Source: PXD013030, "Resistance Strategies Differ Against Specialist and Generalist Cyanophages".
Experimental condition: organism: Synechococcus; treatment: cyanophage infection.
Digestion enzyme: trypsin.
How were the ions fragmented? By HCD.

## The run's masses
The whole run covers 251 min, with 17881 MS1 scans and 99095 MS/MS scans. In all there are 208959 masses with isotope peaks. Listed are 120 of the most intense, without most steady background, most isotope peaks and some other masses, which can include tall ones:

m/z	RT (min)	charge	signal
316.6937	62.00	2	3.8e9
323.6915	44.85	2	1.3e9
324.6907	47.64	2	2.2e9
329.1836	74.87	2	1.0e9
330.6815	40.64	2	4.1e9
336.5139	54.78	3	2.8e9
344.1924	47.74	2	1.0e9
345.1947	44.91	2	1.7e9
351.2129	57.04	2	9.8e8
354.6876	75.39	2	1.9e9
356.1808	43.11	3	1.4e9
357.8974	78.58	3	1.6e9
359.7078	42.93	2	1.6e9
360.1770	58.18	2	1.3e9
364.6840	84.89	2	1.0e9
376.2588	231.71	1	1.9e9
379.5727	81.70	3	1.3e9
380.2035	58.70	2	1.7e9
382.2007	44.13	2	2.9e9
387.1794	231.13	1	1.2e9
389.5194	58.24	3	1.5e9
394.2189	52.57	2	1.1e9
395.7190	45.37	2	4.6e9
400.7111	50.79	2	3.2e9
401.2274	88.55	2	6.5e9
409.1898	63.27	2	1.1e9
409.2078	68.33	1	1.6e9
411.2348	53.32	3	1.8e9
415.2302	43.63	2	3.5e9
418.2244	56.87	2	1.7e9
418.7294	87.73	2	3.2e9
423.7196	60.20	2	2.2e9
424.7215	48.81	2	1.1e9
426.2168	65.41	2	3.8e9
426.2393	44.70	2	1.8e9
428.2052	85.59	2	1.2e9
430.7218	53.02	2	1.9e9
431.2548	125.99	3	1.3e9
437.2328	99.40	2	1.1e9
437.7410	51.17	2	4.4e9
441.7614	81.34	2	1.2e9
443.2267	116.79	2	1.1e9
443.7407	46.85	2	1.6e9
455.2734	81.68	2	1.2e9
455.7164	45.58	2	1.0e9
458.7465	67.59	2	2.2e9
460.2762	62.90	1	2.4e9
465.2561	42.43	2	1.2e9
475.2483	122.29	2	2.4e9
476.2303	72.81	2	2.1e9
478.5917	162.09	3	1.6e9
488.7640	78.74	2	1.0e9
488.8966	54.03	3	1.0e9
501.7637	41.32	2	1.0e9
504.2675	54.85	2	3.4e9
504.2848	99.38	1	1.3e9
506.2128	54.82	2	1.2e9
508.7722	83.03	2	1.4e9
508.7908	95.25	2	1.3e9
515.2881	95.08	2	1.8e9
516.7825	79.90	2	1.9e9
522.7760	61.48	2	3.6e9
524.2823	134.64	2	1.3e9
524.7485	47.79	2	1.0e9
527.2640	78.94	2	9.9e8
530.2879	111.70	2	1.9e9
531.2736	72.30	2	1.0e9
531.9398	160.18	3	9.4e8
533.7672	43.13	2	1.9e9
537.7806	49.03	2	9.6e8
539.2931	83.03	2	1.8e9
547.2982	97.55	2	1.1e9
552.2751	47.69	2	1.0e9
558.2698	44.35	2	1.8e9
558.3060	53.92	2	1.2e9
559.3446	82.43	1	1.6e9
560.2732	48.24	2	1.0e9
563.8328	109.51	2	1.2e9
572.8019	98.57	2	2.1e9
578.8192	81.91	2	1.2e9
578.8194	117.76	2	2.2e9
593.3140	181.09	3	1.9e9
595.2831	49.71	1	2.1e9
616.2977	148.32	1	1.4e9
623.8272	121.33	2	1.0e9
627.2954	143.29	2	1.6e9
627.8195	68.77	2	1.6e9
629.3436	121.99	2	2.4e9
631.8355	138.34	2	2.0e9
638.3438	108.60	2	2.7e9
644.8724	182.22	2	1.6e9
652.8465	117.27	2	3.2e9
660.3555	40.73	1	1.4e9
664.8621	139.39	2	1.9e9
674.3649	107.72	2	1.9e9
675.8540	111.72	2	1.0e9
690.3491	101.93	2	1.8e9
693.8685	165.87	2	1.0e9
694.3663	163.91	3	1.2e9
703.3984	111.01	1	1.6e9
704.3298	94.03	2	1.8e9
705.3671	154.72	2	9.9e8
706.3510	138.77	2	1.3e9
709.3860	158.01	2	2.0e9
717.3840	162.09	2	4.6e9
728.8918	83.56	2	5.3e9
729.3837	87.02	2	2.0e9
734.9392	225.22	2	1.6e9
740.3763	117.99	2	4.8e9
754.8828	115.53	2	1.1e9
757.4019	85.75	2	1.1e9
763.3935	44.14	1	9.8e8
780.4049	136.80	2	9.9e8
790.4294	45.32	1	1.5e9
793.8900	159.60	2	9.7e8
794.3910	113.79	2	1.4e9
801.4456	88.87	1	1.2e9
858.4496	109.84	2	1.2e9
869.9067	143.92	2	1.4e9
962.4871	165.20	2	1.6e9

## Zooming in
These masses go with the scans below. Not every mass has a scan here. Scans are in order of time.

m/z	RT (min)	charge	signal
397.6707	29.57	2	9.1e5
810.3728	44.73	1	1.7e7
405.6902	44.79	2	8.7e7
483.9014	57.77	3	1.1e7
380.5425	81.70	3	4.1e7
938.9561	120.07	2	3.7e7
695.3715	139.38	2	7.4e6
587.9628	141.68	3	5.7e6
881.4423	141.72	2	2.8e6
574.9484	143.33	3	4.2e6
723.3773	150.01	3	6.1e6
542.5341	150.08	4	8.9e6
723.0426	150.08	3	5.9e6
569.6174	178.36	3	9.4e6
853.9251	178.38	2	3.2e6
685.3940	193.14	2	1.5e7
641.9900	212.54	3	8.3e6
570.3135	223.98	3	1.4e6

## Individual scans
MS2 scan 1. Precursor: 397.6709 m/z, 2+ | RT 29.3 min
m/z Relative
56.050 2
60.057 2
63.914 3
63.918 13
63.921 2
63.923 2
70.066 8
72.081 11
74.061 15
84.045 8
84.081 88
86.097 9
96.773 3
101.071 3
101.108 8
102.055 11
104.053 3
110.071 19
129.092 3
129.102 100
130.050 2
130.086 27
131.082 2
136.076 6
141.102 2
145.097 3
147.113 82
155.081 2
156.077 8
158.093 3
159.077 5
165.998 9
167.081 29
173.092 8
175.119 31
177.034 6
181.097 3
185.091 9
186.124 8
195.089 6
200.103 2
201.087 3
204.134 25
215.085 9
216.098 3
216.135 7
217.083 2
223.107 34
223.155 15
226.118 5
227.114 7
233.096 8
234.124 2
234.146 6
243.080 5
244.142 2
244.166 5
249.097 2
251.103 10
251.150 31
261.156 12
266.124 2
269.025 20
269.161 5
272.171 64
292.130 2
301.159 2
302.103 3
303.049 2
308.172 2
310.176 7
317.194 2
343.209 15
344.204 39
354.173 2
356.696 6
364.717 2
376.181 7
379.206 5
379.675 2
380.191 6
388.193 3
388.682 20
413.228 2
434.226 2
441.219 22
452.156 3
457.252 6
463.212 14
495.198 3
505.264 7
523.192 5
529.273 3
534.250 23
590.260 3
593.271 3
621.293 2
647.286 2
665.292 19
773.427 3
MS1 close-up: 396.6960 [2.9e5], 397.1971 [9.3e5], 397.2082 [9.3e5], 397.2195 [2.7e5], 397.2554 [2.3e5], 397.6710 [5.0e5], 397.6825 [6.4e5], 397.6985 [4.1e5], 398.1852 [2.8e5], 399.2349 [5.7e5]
Proposed sequence: EMASDNK (confidence 0.99)
Peak identities:
y1 147.113
y2 261.156
y3 376.181
y4 463.212
y5 534.250
y6 665.292
y1-H2O 129.102
y1-NH3 130.086
y4-H2O 2+ 223.107
y6-H2O 647.286
b2-H2O 243.080
a1 102.055
a2 233.096
Imm-E-H2O 84.045
Imm-K-NH3 84.081
Imm-K 101.108
Imm-M 104.053

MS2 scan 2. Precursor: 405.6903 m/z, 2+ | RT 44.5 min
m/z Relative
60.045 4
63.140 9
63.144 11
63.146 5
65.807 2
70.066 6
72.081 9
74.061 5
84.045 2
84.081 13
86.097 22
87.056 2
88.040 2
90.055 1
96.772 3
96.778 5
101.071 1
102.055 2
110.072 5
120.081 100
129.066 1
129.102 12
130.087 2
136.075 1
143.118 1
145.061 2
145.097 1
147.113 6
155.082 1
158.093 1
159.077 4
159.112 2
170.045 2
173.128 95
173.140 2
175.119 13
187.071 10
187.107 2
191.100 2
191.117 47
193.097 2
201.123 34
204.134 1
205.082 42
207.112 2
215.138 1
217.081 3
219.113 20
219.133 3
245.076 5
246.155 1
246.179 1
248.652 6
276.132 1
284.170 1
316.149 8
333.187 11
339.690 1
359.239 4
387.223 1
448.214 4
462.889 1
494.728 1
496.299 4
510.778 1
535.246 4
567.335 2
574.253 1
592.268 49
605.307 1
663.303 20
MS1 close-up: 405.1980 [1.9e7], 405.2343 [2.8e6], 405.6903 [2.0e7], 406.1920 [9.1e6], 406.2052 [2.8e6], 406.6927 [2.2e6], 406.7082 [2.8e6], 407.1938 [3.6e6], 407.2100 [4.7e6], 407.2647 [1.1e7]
Proposed sequence: FAGSDSAR (confidence 0.99)
Peak identities:
y1 175.119
y2 246.155
y3 333.187
y4 448.214
y5 535.246
y6 592.268
y7 663.303
b2 219.113
b3 276.132
y1-NH3 158.093
y6-H2O 574.253
a2 191.117
int AG-CO 101.071
int AG 129.066
int GS 145.061
int SA 159.077
Imm-S 60.045
Imm-D 88.040
Imm-F 120.081

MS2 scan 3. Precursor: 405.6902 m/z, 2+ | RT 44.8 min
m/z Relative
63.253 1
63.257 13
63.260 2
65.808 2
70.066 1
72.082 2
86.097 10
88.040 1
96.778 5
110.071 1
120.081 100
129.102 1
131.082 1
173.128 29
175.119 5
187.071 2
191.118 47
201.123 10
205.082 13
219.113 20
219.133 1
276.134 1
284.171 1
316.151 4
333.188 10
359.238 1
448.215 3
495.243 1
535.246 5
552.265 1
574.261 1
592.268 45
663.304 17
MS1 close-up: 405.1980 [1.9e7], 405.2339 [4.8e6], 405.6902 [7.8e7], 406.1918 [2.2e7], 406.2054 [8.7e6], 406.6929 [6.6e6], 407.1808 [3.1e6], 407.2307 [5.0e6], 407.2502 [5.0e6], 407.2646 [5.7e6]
The same precursor as scan 2 and at about the same time. Shared peaks include that scan's b2, b3, y1, y3, y4, y5, y6 and y7.
Proposed sequence: FAGSDSAR (confidence 0.99)
Peak identities:
y1 175.119
y3 333.188
y4 448.215
y5 535.246
y6 592.268
y7 663.304
b2 219.113
b3 276.134
y6-H2O 574.261
a2 191.118
Imm-D 88.040
Imm-F 120.081

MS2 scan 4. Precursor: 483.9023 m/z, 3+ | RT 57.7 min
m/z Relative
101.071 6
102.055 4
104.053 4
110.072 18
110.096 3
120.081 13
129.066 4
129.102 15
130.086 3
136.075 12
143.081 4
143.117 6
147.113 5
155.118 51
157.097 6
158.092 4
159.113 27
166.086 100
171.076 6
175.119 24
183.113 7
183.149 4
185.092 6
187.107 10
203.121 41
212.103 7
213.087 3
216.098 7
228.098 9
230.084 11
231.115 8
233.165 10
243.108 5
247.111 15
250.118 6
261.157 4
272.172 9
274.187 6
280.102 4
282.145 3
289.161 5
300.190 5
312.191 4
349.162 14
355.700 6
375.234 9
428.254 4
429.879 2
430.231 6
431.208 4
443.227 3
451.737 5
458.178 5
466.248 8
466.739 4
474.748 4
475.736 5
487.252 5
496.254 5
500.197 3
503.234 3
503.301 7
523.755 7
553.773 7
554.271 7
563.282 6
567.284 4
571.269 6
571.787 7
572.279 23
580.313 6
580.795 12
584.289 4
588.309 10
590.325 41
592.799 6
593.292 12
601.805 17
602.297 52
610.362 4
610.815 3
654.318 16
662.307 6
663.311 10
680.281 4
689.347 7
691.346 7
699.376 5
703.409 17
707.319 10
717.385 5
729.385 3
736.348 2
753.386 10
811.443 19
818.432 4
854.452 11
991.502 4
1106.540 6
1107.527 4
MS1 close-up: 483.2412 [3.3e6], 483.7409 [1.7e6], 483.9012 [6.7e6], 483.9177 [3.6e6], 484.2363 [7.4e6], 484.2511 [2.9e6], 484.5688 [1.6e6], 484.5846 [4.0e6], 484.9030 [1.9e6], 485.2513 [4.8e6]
Proposed sequence: no reliable match

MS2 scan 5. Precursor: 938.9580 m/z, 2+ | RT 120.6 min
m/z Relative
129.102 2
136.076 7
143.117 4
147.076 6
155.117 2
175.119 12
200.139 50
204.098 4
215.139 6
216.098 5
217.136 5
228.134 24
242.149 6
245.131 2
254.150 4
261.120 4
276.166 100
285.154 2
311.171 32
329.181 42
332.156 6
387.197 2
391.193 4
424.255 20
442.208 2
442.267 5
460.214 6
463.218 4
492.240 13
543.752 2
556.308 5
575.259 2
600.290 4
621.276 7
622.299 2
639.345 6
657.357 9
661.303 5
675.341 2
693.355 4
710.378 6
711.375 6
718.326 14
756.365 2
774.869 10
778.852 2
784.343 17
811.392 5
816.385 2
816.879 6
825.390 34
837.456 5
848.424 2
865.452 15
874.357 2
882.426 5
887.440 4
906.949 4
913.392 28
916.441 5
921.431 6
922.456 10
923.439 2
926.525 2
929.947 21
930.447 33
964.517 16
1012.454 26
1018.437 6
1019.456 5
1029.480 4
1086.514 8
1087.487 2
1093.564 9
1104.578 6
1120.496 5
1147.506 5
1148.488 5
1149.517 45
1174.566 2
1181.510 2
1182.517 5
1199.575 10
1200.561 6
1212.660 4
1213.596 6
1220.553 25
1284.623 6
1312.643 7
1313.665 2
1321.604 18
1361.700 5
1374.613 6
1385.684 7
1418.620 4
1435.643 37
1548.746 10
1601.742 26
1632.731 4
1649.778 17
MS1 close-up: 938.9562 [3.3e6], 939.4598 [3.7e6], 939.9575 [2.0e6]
Proposed sequence: [+57.0215]-GITINTAHVEYETDTR (confidence 0.65); alternatively another sequence or form (confidence 0.35)
Peak identities:
y1 175.119
y2 276.166
y3 391.193
y4 492.240
y6 784.343
y7 913.392
y8 1012.454
y9 1149.517
y9 2+ 575.259
y10 1220.553
y11 1321.604
y11 2+ 661.303
y12 1435.643
y12 2+ 718.326
y13 2+ 774.869
y14 1649.778
y14 2+ 825.390
b2 228.134
b3 329.181
b4 442.267
b5 556.308
b6 657.357
b8 865.452
b9 964.517
b10 1093.564
b14 1601.742
y12-NH3 1418.620
y14-H2O 2+ 816.385
y14-NH3 2+ 816.879
b3-H2O 311.171
b4-H2O 424.255
b6-H2O 639.345
b7-H2O 710.378
b8-NH3 848.424
a2 200.139
a8 837.456
prec-H2O 2+ 929.947
prec-NH3 2+ 930.447
int IT 215.139
int NT 216.098
Imm-Y 136.076

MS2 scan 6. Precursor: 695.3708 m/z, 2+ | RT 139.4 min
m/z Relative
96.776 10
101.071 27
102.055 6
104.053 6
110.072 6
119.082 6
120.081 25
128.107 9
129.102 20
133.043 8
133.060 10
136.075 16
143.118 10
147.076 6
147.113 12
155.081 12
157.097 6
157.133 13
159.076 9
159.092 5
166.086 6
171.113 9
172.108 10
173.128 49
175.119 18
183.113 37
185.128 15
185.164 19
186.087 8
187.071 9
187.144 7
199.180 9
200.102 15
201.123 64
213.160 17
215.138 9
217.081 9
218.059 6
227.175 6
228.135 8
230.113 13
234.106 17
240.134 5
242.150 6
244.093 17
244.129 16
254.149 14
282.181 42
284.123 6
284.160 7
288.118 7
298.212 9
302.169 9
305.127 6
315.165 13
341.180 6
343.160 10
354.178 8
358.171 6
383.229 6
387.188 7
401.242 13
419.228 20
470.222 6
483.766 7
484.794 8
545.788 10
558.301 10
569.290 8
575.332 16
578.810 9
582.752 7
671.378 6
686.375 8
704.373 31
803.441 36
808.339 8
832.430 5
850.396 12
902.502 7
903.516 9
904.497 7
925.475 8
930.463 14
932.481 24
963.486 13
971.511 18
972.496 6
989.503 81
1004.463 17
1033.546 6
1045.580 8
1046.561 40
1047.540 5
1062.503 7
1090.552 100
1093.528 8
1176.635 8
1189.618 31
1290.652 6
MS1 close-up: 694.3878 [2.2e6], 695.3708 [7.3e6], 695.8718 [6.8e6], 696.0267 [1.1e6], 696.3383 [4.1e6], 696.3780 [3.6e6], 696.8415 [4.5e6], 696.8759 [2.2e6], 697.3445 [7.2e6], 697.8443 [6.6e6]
Proposed sequence: VTVTGEVERPGVF (confidence 0.99)
Peak identities:
y1 166.086
y4 419.228
y5 575.332
y6 704.373
y7 803.441
y8 932.481
y9 989.503
y10 1090.552
y11 1189.618
y12 1290.652
b2 201.123
b4 401.242
b7 686.375
b9 971.511
y5-NH3 558.301
b2-H2O 183.113
b3-H2O 282.181
b4-H2O 383.229
b6-H2O 569.290
a2 173.128
int GV-CO 129.102
int PG 155.081
int GV 157.097
int TG 159.076
int GE 187.071
int PGV 254.149
int TVT-H2O 284.160
int TGE 288.118
int TVT 302.169
int VTGE 387.188
Imm-E 102.055
Imm-F 120.081

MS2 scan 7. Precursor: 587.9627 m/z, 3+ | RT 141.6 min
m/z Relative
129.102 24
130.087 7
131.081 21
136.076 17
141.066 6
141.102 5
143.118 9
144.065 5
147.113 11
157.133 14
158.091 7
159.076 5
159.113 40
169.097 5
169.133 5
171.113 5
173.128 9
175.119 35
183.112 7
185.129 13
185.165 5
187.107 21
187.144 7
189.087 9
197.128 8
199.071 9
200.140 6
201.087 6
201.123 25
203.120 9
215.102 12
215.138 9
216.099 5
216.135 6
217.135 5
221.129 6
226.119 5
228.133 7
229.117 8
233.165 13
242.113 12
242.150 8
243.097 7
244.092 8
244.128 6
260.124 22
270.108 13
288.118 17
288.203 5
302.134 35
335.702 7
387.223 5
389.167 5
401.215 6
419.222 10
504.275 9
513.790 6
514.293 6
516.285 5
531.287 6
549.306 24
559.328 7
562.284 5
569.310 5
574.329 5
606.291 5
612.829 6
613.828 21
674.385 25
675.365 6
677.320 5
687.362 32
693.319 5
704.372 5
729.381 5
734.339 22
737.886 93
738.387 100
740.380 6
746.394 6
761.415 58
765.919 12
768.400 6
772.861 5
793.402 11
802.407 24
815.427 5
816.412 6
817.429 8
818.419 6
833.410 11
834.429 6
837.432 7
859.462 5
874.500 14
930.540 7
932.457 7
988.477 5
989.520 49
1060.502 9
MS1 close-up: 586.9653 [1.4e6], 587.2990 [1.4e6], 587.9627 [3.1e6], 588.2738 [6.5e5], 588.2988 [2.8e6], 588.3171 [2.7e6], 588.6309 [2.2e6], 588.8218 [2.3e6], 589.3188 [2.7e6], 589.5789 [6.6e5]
Proposed sequence: [+57.0215]-TETFEALQDRIPER (confidence 0.85); alternatively another sequence or form (confidence 0.15)
Peak identities:
y1 175.119
y3 401.215
y4 514.293
y5 2+ 335.702
y8 2+ 513.790
y9 2+ 549.306
y10 2+ 613.828
y11 2+ 687.362
y12 2+ 737.886
y13 2+ 802.407
b1 159.076
b2 288.118
b3 389.167
y1-NH3 158.091
y6-NH3 768.400
y13-H2O 2+ 793.402
b2-H2O 270.108
a1 131.081
a2 260.124
y12 2+ M+1 738.387

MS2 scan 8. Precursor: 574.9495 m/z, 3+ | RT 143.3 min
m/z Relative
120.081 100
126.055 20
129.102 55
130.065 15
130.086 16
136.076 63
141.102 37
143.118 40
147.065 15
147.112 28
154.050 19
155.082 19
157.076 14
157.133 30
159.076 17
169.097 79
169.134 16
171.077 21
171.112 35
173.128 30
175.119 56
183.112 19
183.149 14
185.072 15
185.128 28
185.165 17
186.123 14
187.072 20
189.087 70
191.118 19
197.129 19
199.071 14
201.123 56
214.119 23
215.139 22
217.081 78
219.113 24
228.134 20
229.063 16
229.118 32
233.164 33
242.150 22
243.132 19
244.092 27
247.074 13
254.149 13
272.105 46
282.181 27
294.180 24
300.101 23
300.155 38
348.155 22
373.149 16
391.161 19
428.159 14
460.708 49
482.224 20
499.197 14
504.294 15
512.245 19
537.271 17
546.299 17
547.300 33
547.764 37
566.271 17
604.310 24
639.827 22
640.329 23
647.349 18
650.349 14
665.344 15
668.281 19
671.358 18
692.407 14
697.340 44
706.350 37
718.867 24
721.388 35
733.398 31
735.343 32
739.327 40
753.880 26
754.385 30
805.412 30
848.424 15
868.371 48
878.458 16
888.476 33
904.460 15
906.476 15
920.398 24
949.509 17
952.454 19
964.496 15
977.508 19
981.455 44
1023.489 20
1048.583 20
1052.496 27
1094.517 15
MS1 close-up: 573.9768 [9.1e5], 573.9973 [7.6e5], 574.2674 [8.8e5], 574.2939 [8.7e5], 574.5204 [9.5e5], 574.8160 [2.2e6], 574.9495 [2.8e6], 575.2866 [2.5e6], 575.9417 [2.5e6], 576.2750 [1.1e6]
Proposed sequence: SEIDALAAM[+15.9949]VSDSNKR (confidence 0.99)
Peak identities:
y1 175.119
y4 504.294
y6 706.350
y7 805.412
y8 952.454
y9 1023.489
y9 2+ 512.245
y10 1094.517
y10 2+ 547.764
y11 2+ 604.310
y12 2+ 639.827
y13 2+ 697.340
y14 2+ 753.880
b2 217.081
y13-CH4SO 2+ 665.344
b2-H2O 199.071
a2 189.087
y12 2+ M+1 640.329
y14 2+ M+1 754.385

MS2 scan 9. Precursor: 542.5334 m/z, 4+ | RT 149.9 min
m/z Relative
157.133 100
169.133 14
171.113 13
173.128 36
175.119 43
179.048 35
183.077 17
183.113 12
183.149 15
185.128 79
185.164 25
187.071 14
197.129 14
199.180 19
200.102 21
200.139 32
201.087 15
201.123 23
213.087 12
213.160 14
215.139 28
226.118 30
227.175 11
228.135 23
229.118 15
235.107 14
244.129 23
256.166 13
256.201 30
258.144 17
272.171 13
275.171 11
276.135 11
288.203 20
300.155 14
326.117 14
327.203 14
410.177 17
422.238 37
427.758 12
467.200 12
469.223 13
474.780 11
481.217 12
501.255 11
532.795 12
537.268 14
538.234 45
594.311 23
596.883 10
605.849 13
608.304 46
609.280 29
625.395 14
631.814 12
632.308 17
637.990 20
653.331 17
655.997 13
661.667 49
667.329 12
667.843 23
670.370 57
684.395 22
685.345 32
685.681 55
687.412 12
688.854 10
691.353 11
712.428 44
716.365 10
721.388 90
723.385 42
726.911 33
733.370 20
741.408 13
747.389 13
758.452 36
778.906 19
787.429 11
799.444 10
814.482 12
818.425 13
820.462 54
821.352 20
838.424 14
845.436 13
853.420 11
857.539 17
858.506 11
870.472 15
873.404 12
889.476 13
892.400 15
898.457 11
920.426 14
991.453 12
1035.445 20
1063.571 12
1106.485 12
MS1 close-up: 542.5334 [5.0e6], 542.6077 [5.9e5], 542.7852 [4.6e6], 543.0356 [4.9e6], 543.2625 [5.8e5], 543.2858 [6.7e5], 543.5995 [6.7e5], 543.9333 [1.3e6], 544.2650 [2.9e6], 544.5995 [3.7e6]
Proposed sequence: IAAGSGHQPADVDKVLADFQK (confidence 0.99)
Peak identities:
y2 275.171
y3 422.238
y4 537.268
y5 608.304
y6 721.388
y7 820.462
y8 2+ 474.780
y9 1063.571
y13 2+ 723.385
y18 3+ 637.990
y19 3+ 661.667
y20 3+ 685.345
b2 185.128
b3 256.166
y2-NH3 258.144
y14-NH3 2+ 778.906
a2 157.133
int AAG 200.102
int LAD 300.155
int SGHQ 410.177
y20 3+ M+1 685.681

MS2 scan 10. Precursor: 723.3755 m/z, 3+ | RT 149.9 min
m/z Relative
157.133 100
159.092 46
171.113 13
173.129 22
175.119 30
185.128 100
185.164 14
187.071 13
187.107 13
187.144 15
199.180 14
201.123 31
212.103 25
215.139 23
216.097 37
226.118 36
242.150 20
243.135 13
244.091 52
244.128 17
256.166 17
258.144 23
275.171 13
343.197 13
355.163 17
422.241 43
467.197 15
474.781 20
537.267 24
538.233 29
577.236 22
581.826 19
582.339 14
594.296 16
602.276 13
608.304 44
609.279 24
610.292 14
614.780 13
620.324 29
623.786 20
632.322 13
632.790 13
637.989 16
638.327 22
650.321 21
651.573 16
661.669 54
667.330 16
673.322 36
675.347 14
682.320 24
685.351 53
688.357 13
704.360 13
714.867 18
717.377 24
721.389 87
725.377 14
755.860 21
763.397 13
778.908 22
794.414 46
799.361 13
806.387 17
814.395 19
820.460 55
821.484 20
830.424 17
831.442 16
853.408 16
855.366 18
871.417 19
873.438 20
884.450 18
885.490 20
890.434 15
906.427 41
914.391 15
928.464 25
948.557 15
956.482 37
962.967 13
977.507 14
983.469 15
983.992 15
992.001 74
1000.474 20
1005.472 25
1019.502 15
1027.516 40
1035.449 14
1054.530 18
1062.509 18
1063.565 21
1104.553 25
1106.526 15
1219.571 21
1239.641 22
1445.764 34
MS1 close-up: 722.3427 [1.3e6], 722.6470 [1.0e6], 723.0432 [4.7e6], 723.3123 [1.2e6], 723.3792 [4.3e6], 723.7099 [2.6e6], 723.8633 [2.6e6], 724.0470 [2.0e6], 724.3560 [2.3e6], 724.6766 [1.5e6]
Proposed sequence: IAAGSGHQPADVDKVLADFQK isolated at M+1 (confidence 0.99)
Peak identities:
y2 275.171
y3 422.241
y4 537.267
y5 608.304
y6 721.389
y7 820.460
y8 948.557
y8 2+ 474.781
y9 1063.565
y10 2+ 581.826
y13 1445.764
y16 2+ 884.450
y18 2+ 956.482
y18 3+ 637.989
y19 2+ 992.001
y19 3+ 661.669
y20 2+ 1027.516
y20 3+ 685.351
b2 185.128
b3 256.166
b7 594.296
b10 890.434
b11 1005.472
b12 1104.553
b13 1219.571
b13 2+ 610.292
b18 2+ 873.438
y2-NH3 258.144
y14-NH3 2+ 778.908
b15-H2O 2+ 714.867
a2 157.133
prec-NH3 3+ 717.377
int AD 187.071
int AGS 216.097
int QP 226.118
int DK 244.128
int VDK 343.197
y18 3+ M+1 638.327

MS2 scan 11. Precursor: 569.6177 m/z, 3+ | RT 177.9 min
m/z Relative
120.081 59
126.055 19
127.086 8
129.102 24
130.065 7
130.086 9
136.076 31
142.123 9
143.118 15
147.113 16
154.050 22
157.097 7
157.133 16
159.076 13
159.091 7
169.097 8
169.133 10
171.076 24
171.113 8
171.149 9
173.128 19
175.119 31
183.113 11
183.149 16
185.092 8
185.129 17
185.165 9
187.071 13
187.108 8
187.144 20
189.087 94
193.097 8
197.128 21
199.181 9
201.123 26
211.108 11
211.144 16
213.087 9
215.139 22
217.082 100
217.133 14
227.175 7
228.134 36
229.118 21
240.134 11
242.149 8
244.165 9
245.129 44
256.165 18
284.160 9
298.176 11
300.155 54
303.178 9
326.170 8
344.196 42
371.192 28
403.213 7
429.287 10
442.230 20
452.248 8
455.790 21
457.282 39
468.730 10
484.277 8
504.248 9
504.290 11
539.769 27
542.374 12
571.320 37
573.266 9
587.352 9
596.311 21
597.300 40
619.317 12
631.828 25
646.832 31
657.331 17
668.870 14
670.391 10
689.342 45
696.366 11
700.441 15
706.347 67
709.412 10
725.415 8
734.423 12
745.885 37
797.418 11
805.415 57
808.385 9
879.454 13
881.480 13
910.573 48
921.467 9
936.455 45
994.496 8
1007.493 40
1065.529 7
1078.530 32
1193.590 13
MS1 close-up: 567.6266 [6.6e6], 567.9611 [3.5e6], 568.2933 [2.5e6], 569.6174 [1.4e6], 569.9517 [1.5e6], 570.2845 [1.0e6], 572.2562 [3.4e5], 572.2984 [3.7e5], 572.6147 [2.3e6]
Compared with scan 8, this peptide measures about 16.00 Da lighter. The peaks in common include that scan's b2, y1, y4, y6 and y7. Moved by the same mass, divided by the ion's charge: that scan's y8 to 936.455, y9 to 1007.493, y9 2+ to 504.248, y10 to 1078.530, y10 2+ to 539.769.
Proposed sequence: SEIDALAAMVSDSNKR (confidence 0.99)
Peak identities:
y1 175.119
y4 504.290
y5 619.317
y6 706.347
y7 805.415
y7 2+ 403.213
y8 936.455
y8 2+ 468.730
y9 1007.493
y9 2+ 504.248
y10 1078.530
y10 2+ 539.769
y11 2+ 596.311
y12 2+ 631.828
y13 2+ 689.342
y14 2+ 745.885
b2 217.082
a2 189.087
int ALA 256.165
int IDA 300.155
int DALA 371.192

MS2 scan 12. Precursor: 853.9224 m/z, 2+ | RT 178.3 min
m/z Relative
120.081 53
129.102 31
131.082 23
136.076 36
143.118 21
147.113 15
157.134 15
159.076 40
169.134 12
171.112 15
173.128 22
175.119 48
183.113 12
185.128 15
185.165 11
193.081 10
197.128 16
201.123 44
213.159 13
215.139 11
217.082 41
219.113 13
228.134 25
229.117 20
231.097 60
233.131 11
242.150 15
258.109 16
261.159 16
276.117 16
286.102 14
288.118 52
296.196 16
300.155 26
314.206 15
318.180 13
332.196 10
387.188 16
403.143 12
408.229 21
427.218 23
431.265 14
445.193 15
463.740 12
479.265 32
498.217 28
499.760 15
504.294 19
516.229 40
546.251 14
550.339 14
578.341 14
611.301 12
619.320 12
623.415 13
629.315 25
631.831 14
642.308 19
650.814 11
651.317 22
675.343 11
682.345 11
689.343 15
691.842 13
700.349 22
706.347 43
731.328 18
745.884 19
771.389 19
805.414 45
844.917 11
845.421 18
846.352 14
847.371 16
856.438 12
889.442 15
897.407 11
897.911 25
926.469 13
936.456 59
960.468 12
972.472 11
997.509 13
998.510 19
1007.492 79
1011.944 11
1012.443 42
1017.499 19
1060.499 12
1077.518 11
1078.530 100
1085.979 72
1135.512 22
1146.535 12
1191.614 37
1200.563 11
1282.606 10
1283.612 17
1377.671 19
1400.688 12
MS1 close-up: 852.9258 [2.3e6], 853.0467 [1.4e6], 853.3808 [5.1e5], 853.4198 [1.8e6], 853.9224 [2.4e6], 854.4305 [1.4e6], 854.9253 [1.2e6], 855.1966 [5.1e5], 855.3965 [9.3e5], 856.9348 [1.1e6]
Same neutral mass as scan 11, at another charge and at about the same time. The peaks in common include scan 11's y6, y7, y8, y9, y10, y12 2+, y13 2+ and y14 2+.
Proposed sequence: SEIDALAAMVSDSNKR (confidence 0.99)
Peak identities:
y1 175.119
y4 504.294
y5 619.320
y6 706.347
y7 805.414
y8 936.456
y9 1007.492
y10 1078.530
y11 1191.614
y12 2+ 631.831
y13 1377.671
y13 2+ 689.343
y14 2+ 745.884
b2 217.082
b4 445.193
b5 516.229
b6 629.315
b7 700.349
b8 771.389
b5-H2O 498.217
b6-H2O 611.301
b7-H2O 682.345
prec-H2O 2+ 844.917
int IDA 300.155
prec-H2O 2+ M+1 845.421

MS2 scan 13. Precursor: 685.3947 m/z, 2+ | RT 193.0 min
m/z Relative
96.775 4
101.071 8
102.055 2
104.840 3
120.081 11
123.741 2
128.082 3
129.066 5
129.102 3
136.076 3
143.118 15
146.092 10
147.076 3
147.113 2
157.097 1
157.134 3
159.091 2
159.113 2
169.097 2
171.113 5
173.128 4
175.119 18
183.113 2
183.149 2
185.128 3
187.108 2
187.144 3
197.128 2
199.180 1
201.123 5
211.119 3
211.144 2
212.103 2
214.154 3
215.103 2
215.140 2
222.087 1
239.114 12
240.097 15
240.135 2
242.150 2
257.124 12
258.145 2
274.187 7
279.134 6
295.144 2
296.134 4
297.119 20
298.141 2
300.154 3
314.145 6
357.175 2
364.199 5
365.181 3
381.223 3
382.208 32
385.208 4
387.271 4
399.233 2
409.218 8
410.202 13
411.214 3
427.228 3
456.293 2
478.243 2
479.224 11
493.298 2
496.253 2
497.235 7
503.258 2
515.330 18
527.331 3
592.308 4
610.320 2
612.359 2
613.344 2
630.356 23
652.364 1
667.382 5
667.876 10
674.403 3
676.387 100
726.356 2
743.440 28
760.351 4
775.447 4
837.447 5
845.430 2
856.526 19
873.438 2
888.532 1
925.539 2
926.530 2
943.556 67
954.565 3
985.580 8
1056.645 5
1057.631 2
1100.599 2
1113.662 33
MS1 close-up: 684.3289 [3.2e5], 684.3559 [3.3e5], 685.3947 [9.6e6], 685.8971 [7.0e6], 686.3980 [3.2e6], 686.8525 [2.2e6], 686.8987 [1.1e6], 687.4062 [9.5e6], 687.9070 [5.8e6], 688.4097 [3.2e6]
Proposed sequence: QQGISLLDQLVR (confidence 0.99)
Peak identities:
y1 175.119
y2 274.187
y3 387.271
y4 515.330
y5 630.356
y6 743.440
y7 856.526
y8 943.556
y9 1056.645
y10 1113.662
b2 257.124
b3 314.145
b4 427.228
y8-H2O 925.539
y8-NH3 926.530
y11-H2O 2+ 612.359
b2-H2O 239.114
b2-NH3 240.097
b3-H2O 296.134
b3-NH3 297.119
b4-H2O 409.218
b4-NH3 410.202
b5-H2O 496.253
b5-NH3 497.235
b6-NH3 610.320
b8-H2O 837.447
a1 101.071
a4 399.233
prec-H2O 2+ 676.387
int GI-CO 143.118
int GI 171.113
int IS-CO 173.128
int IS-H2O 183.113
int IS 201.123
int QL-CO 214.154
int GIS-H2O 240.135
int QL 242.150
int GIS 258.145
int LDQ 357.175

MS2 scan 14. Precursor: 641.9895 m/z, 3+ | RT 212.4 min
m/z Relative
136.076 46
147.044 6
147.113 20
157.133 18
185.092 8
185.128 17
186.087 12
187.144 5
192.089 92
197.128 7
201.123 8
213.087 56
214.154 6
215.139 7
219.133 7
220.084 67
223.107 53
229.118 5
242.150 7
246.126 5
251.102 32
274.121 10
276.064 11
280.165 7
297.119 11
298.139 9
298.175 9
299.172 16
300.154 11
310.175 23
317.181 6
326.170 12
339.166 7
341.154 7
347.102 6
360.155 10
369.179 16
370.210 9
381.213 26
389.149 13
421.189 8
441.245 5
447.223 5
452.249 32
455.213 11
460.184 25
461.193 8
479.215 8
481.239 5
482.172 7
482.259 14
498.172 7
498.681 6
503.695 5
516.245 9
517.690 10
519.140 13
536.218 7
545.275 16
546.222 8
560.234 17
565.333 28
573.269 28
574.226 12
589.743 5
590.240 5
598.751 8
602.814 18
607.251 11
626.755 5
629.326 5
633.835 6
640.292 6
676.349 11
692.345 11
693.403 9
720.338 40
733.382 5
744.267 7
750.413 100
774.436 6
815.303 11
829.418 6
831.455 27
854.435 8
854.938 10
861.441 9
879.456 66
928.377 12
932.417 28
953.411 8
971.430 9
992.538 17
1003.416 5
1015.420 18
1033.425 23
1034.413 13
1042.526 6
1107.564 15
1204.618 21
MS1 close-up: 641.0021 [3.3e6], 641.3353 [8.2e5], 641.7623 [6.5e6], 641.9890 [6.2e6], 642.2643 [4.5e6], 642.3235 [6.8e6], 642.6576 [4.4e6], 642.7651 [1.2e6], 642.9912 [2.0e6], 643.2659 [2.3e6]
Proposed sequence: LADC[+57.0215]IFPDIEGQLAAYK (confidence 0.99)
Peak identities:
y1 147.113
y2 310.175
y3 381.213
y4 452.249
y5 565.333
y7 750.413
y8 879.456
y9 992.538
y10 1107.564
y11 1204.618
y11 2+ 602.814
y12 2+ 676.349
b2 185.128
b3 300.154
b4 460.184
b5 573.269
b6 720.338
b8 932.417
y7-NH3 733.382
y8-H2O 861.441
a2 157.133
a5 545.275
a6 692.345
int PD-CO 185.092
int GQ 186.087
int DI-CO 201.123
int PD 213.087
int QL-CO 214.154
int DI 229.118
int QL 242.150
int C[+57.0215]I-CO 246.126
int C[+57.0215]I 274.121
int DC[+57.0215] 276.064
int GQL 299.172
int PDI 326.170
int ADC[+57.0215] 347.102
int FPD 360.155
int GQLA 370.210
int DC[+57.0215]I 389.149
int C[+57.0215]IF 421.189
int PDIE 455.213
int DC[+57.0215]IF 536.218
int PDIEGQ 640.292
Imm-Y 136.076

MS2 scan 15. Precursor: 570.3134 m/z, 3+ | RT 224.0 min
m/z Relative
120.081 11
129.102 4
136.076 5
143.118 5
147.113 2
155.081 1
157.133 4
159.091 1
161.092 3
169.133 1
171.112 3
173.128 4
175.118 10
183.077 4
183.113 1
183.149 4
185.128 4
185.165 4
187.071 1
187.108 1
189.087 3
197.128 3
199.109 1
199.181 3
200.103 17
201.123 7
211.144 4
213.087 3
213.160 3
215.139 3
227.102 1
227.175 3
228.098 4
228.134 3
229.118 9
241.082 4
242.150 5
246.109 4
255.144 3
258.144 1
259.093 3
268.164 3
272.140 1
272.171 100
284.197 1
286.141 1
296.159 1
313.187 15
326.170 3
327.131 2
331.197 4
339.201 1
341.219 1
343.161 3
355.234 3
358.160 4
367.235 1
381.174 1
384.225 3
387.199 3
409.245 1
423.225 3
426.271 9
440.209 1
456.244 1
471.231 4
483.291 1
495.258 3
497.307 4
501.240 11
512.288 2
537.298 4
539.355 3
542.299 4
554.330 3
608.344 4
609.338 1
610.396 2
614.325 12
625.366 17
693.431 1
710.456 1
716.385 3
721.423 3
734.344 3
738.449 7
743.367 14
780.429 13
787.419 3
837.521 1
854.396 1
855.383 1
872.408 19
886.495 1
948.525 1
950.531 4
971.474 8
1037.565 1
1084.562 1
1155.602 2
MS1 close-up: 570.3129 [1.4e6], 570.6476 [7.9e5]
Proposed sequence: AQLLQALVEEINDPR (confidence 0.99)
Peak identities:
y1 175.118
y2 272.171
y3 387.199
y4 501.240
y5 614.325
y6 743.367
y7 872.408
y8 971.474
y9 1084.562
y10 1155.602
b2 200.103
b3 313.187
b4 426.271
b5 554.330
b6 625.366
b7 738.449
b8 837.521
y2-NH3 255.144
y7-H2O 854.396
y7-NH3 855.383
b2-NH3 183.077
b3-NH3 296.159
b4-NH3 409.245
b5-NH3 537.298
b6-NH3 608.344
b7-NH3 721.423
a7 710.456
int AL-CO 157.133
int AL 185.128
int LV-CO 185.165
int LL-CO 199.181
int VE-CO 201.123
int DP 213.087
int LV 213.160
int LL 227.175
int IN 228.134
int VE 229.118
int EE-H2O 241.082
int QL 242.150
int EE 259.093
int ALV 284.197
int NDP 327.131
int IND 343.161
int QLL 355.234
int VEE 358.160
int QLLQ 483.291

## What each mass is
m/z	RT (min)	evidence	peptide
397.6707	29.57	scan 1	EMASDNK
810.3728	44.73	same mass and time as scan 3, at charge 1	FAGSDSAR
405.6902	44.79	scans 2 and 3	FAGSDSAR
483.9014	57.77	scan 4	unassigned
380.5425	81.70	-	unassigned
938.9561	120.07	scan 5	[+57.0215]-GITINTAHVEYETDTR (uncertain)
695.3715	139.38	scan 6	VTVTGEVERPGVF
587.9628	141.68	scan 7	[+57.0215]-TETFEALQDRIPER
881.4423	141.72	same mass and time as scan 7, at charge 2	[+57.0215]-TETFEALQDRIPER
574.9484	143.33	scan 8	SEIDALAAM[+15.9949]VSDSNKR
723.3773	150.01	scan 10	IAAGSGHQPADVDKVLADFQK isolated at M+1
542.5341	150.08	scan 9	IAAGSGHQPADVDKVLADFQK
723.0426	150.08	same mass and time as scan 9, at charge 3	IAAGSGHQPADVDKVLADFQK
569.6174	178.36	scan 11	SEIDALAAMVSDSNKR
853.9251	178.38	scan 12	SEIDALAAMVSDSNKR
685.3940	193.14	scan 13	QQGISLLDQLVR
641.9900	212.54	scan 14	LADC[+57.0215]IFPDIEGQLAAYK
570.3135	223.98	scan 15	AQLLQALVEEINDPR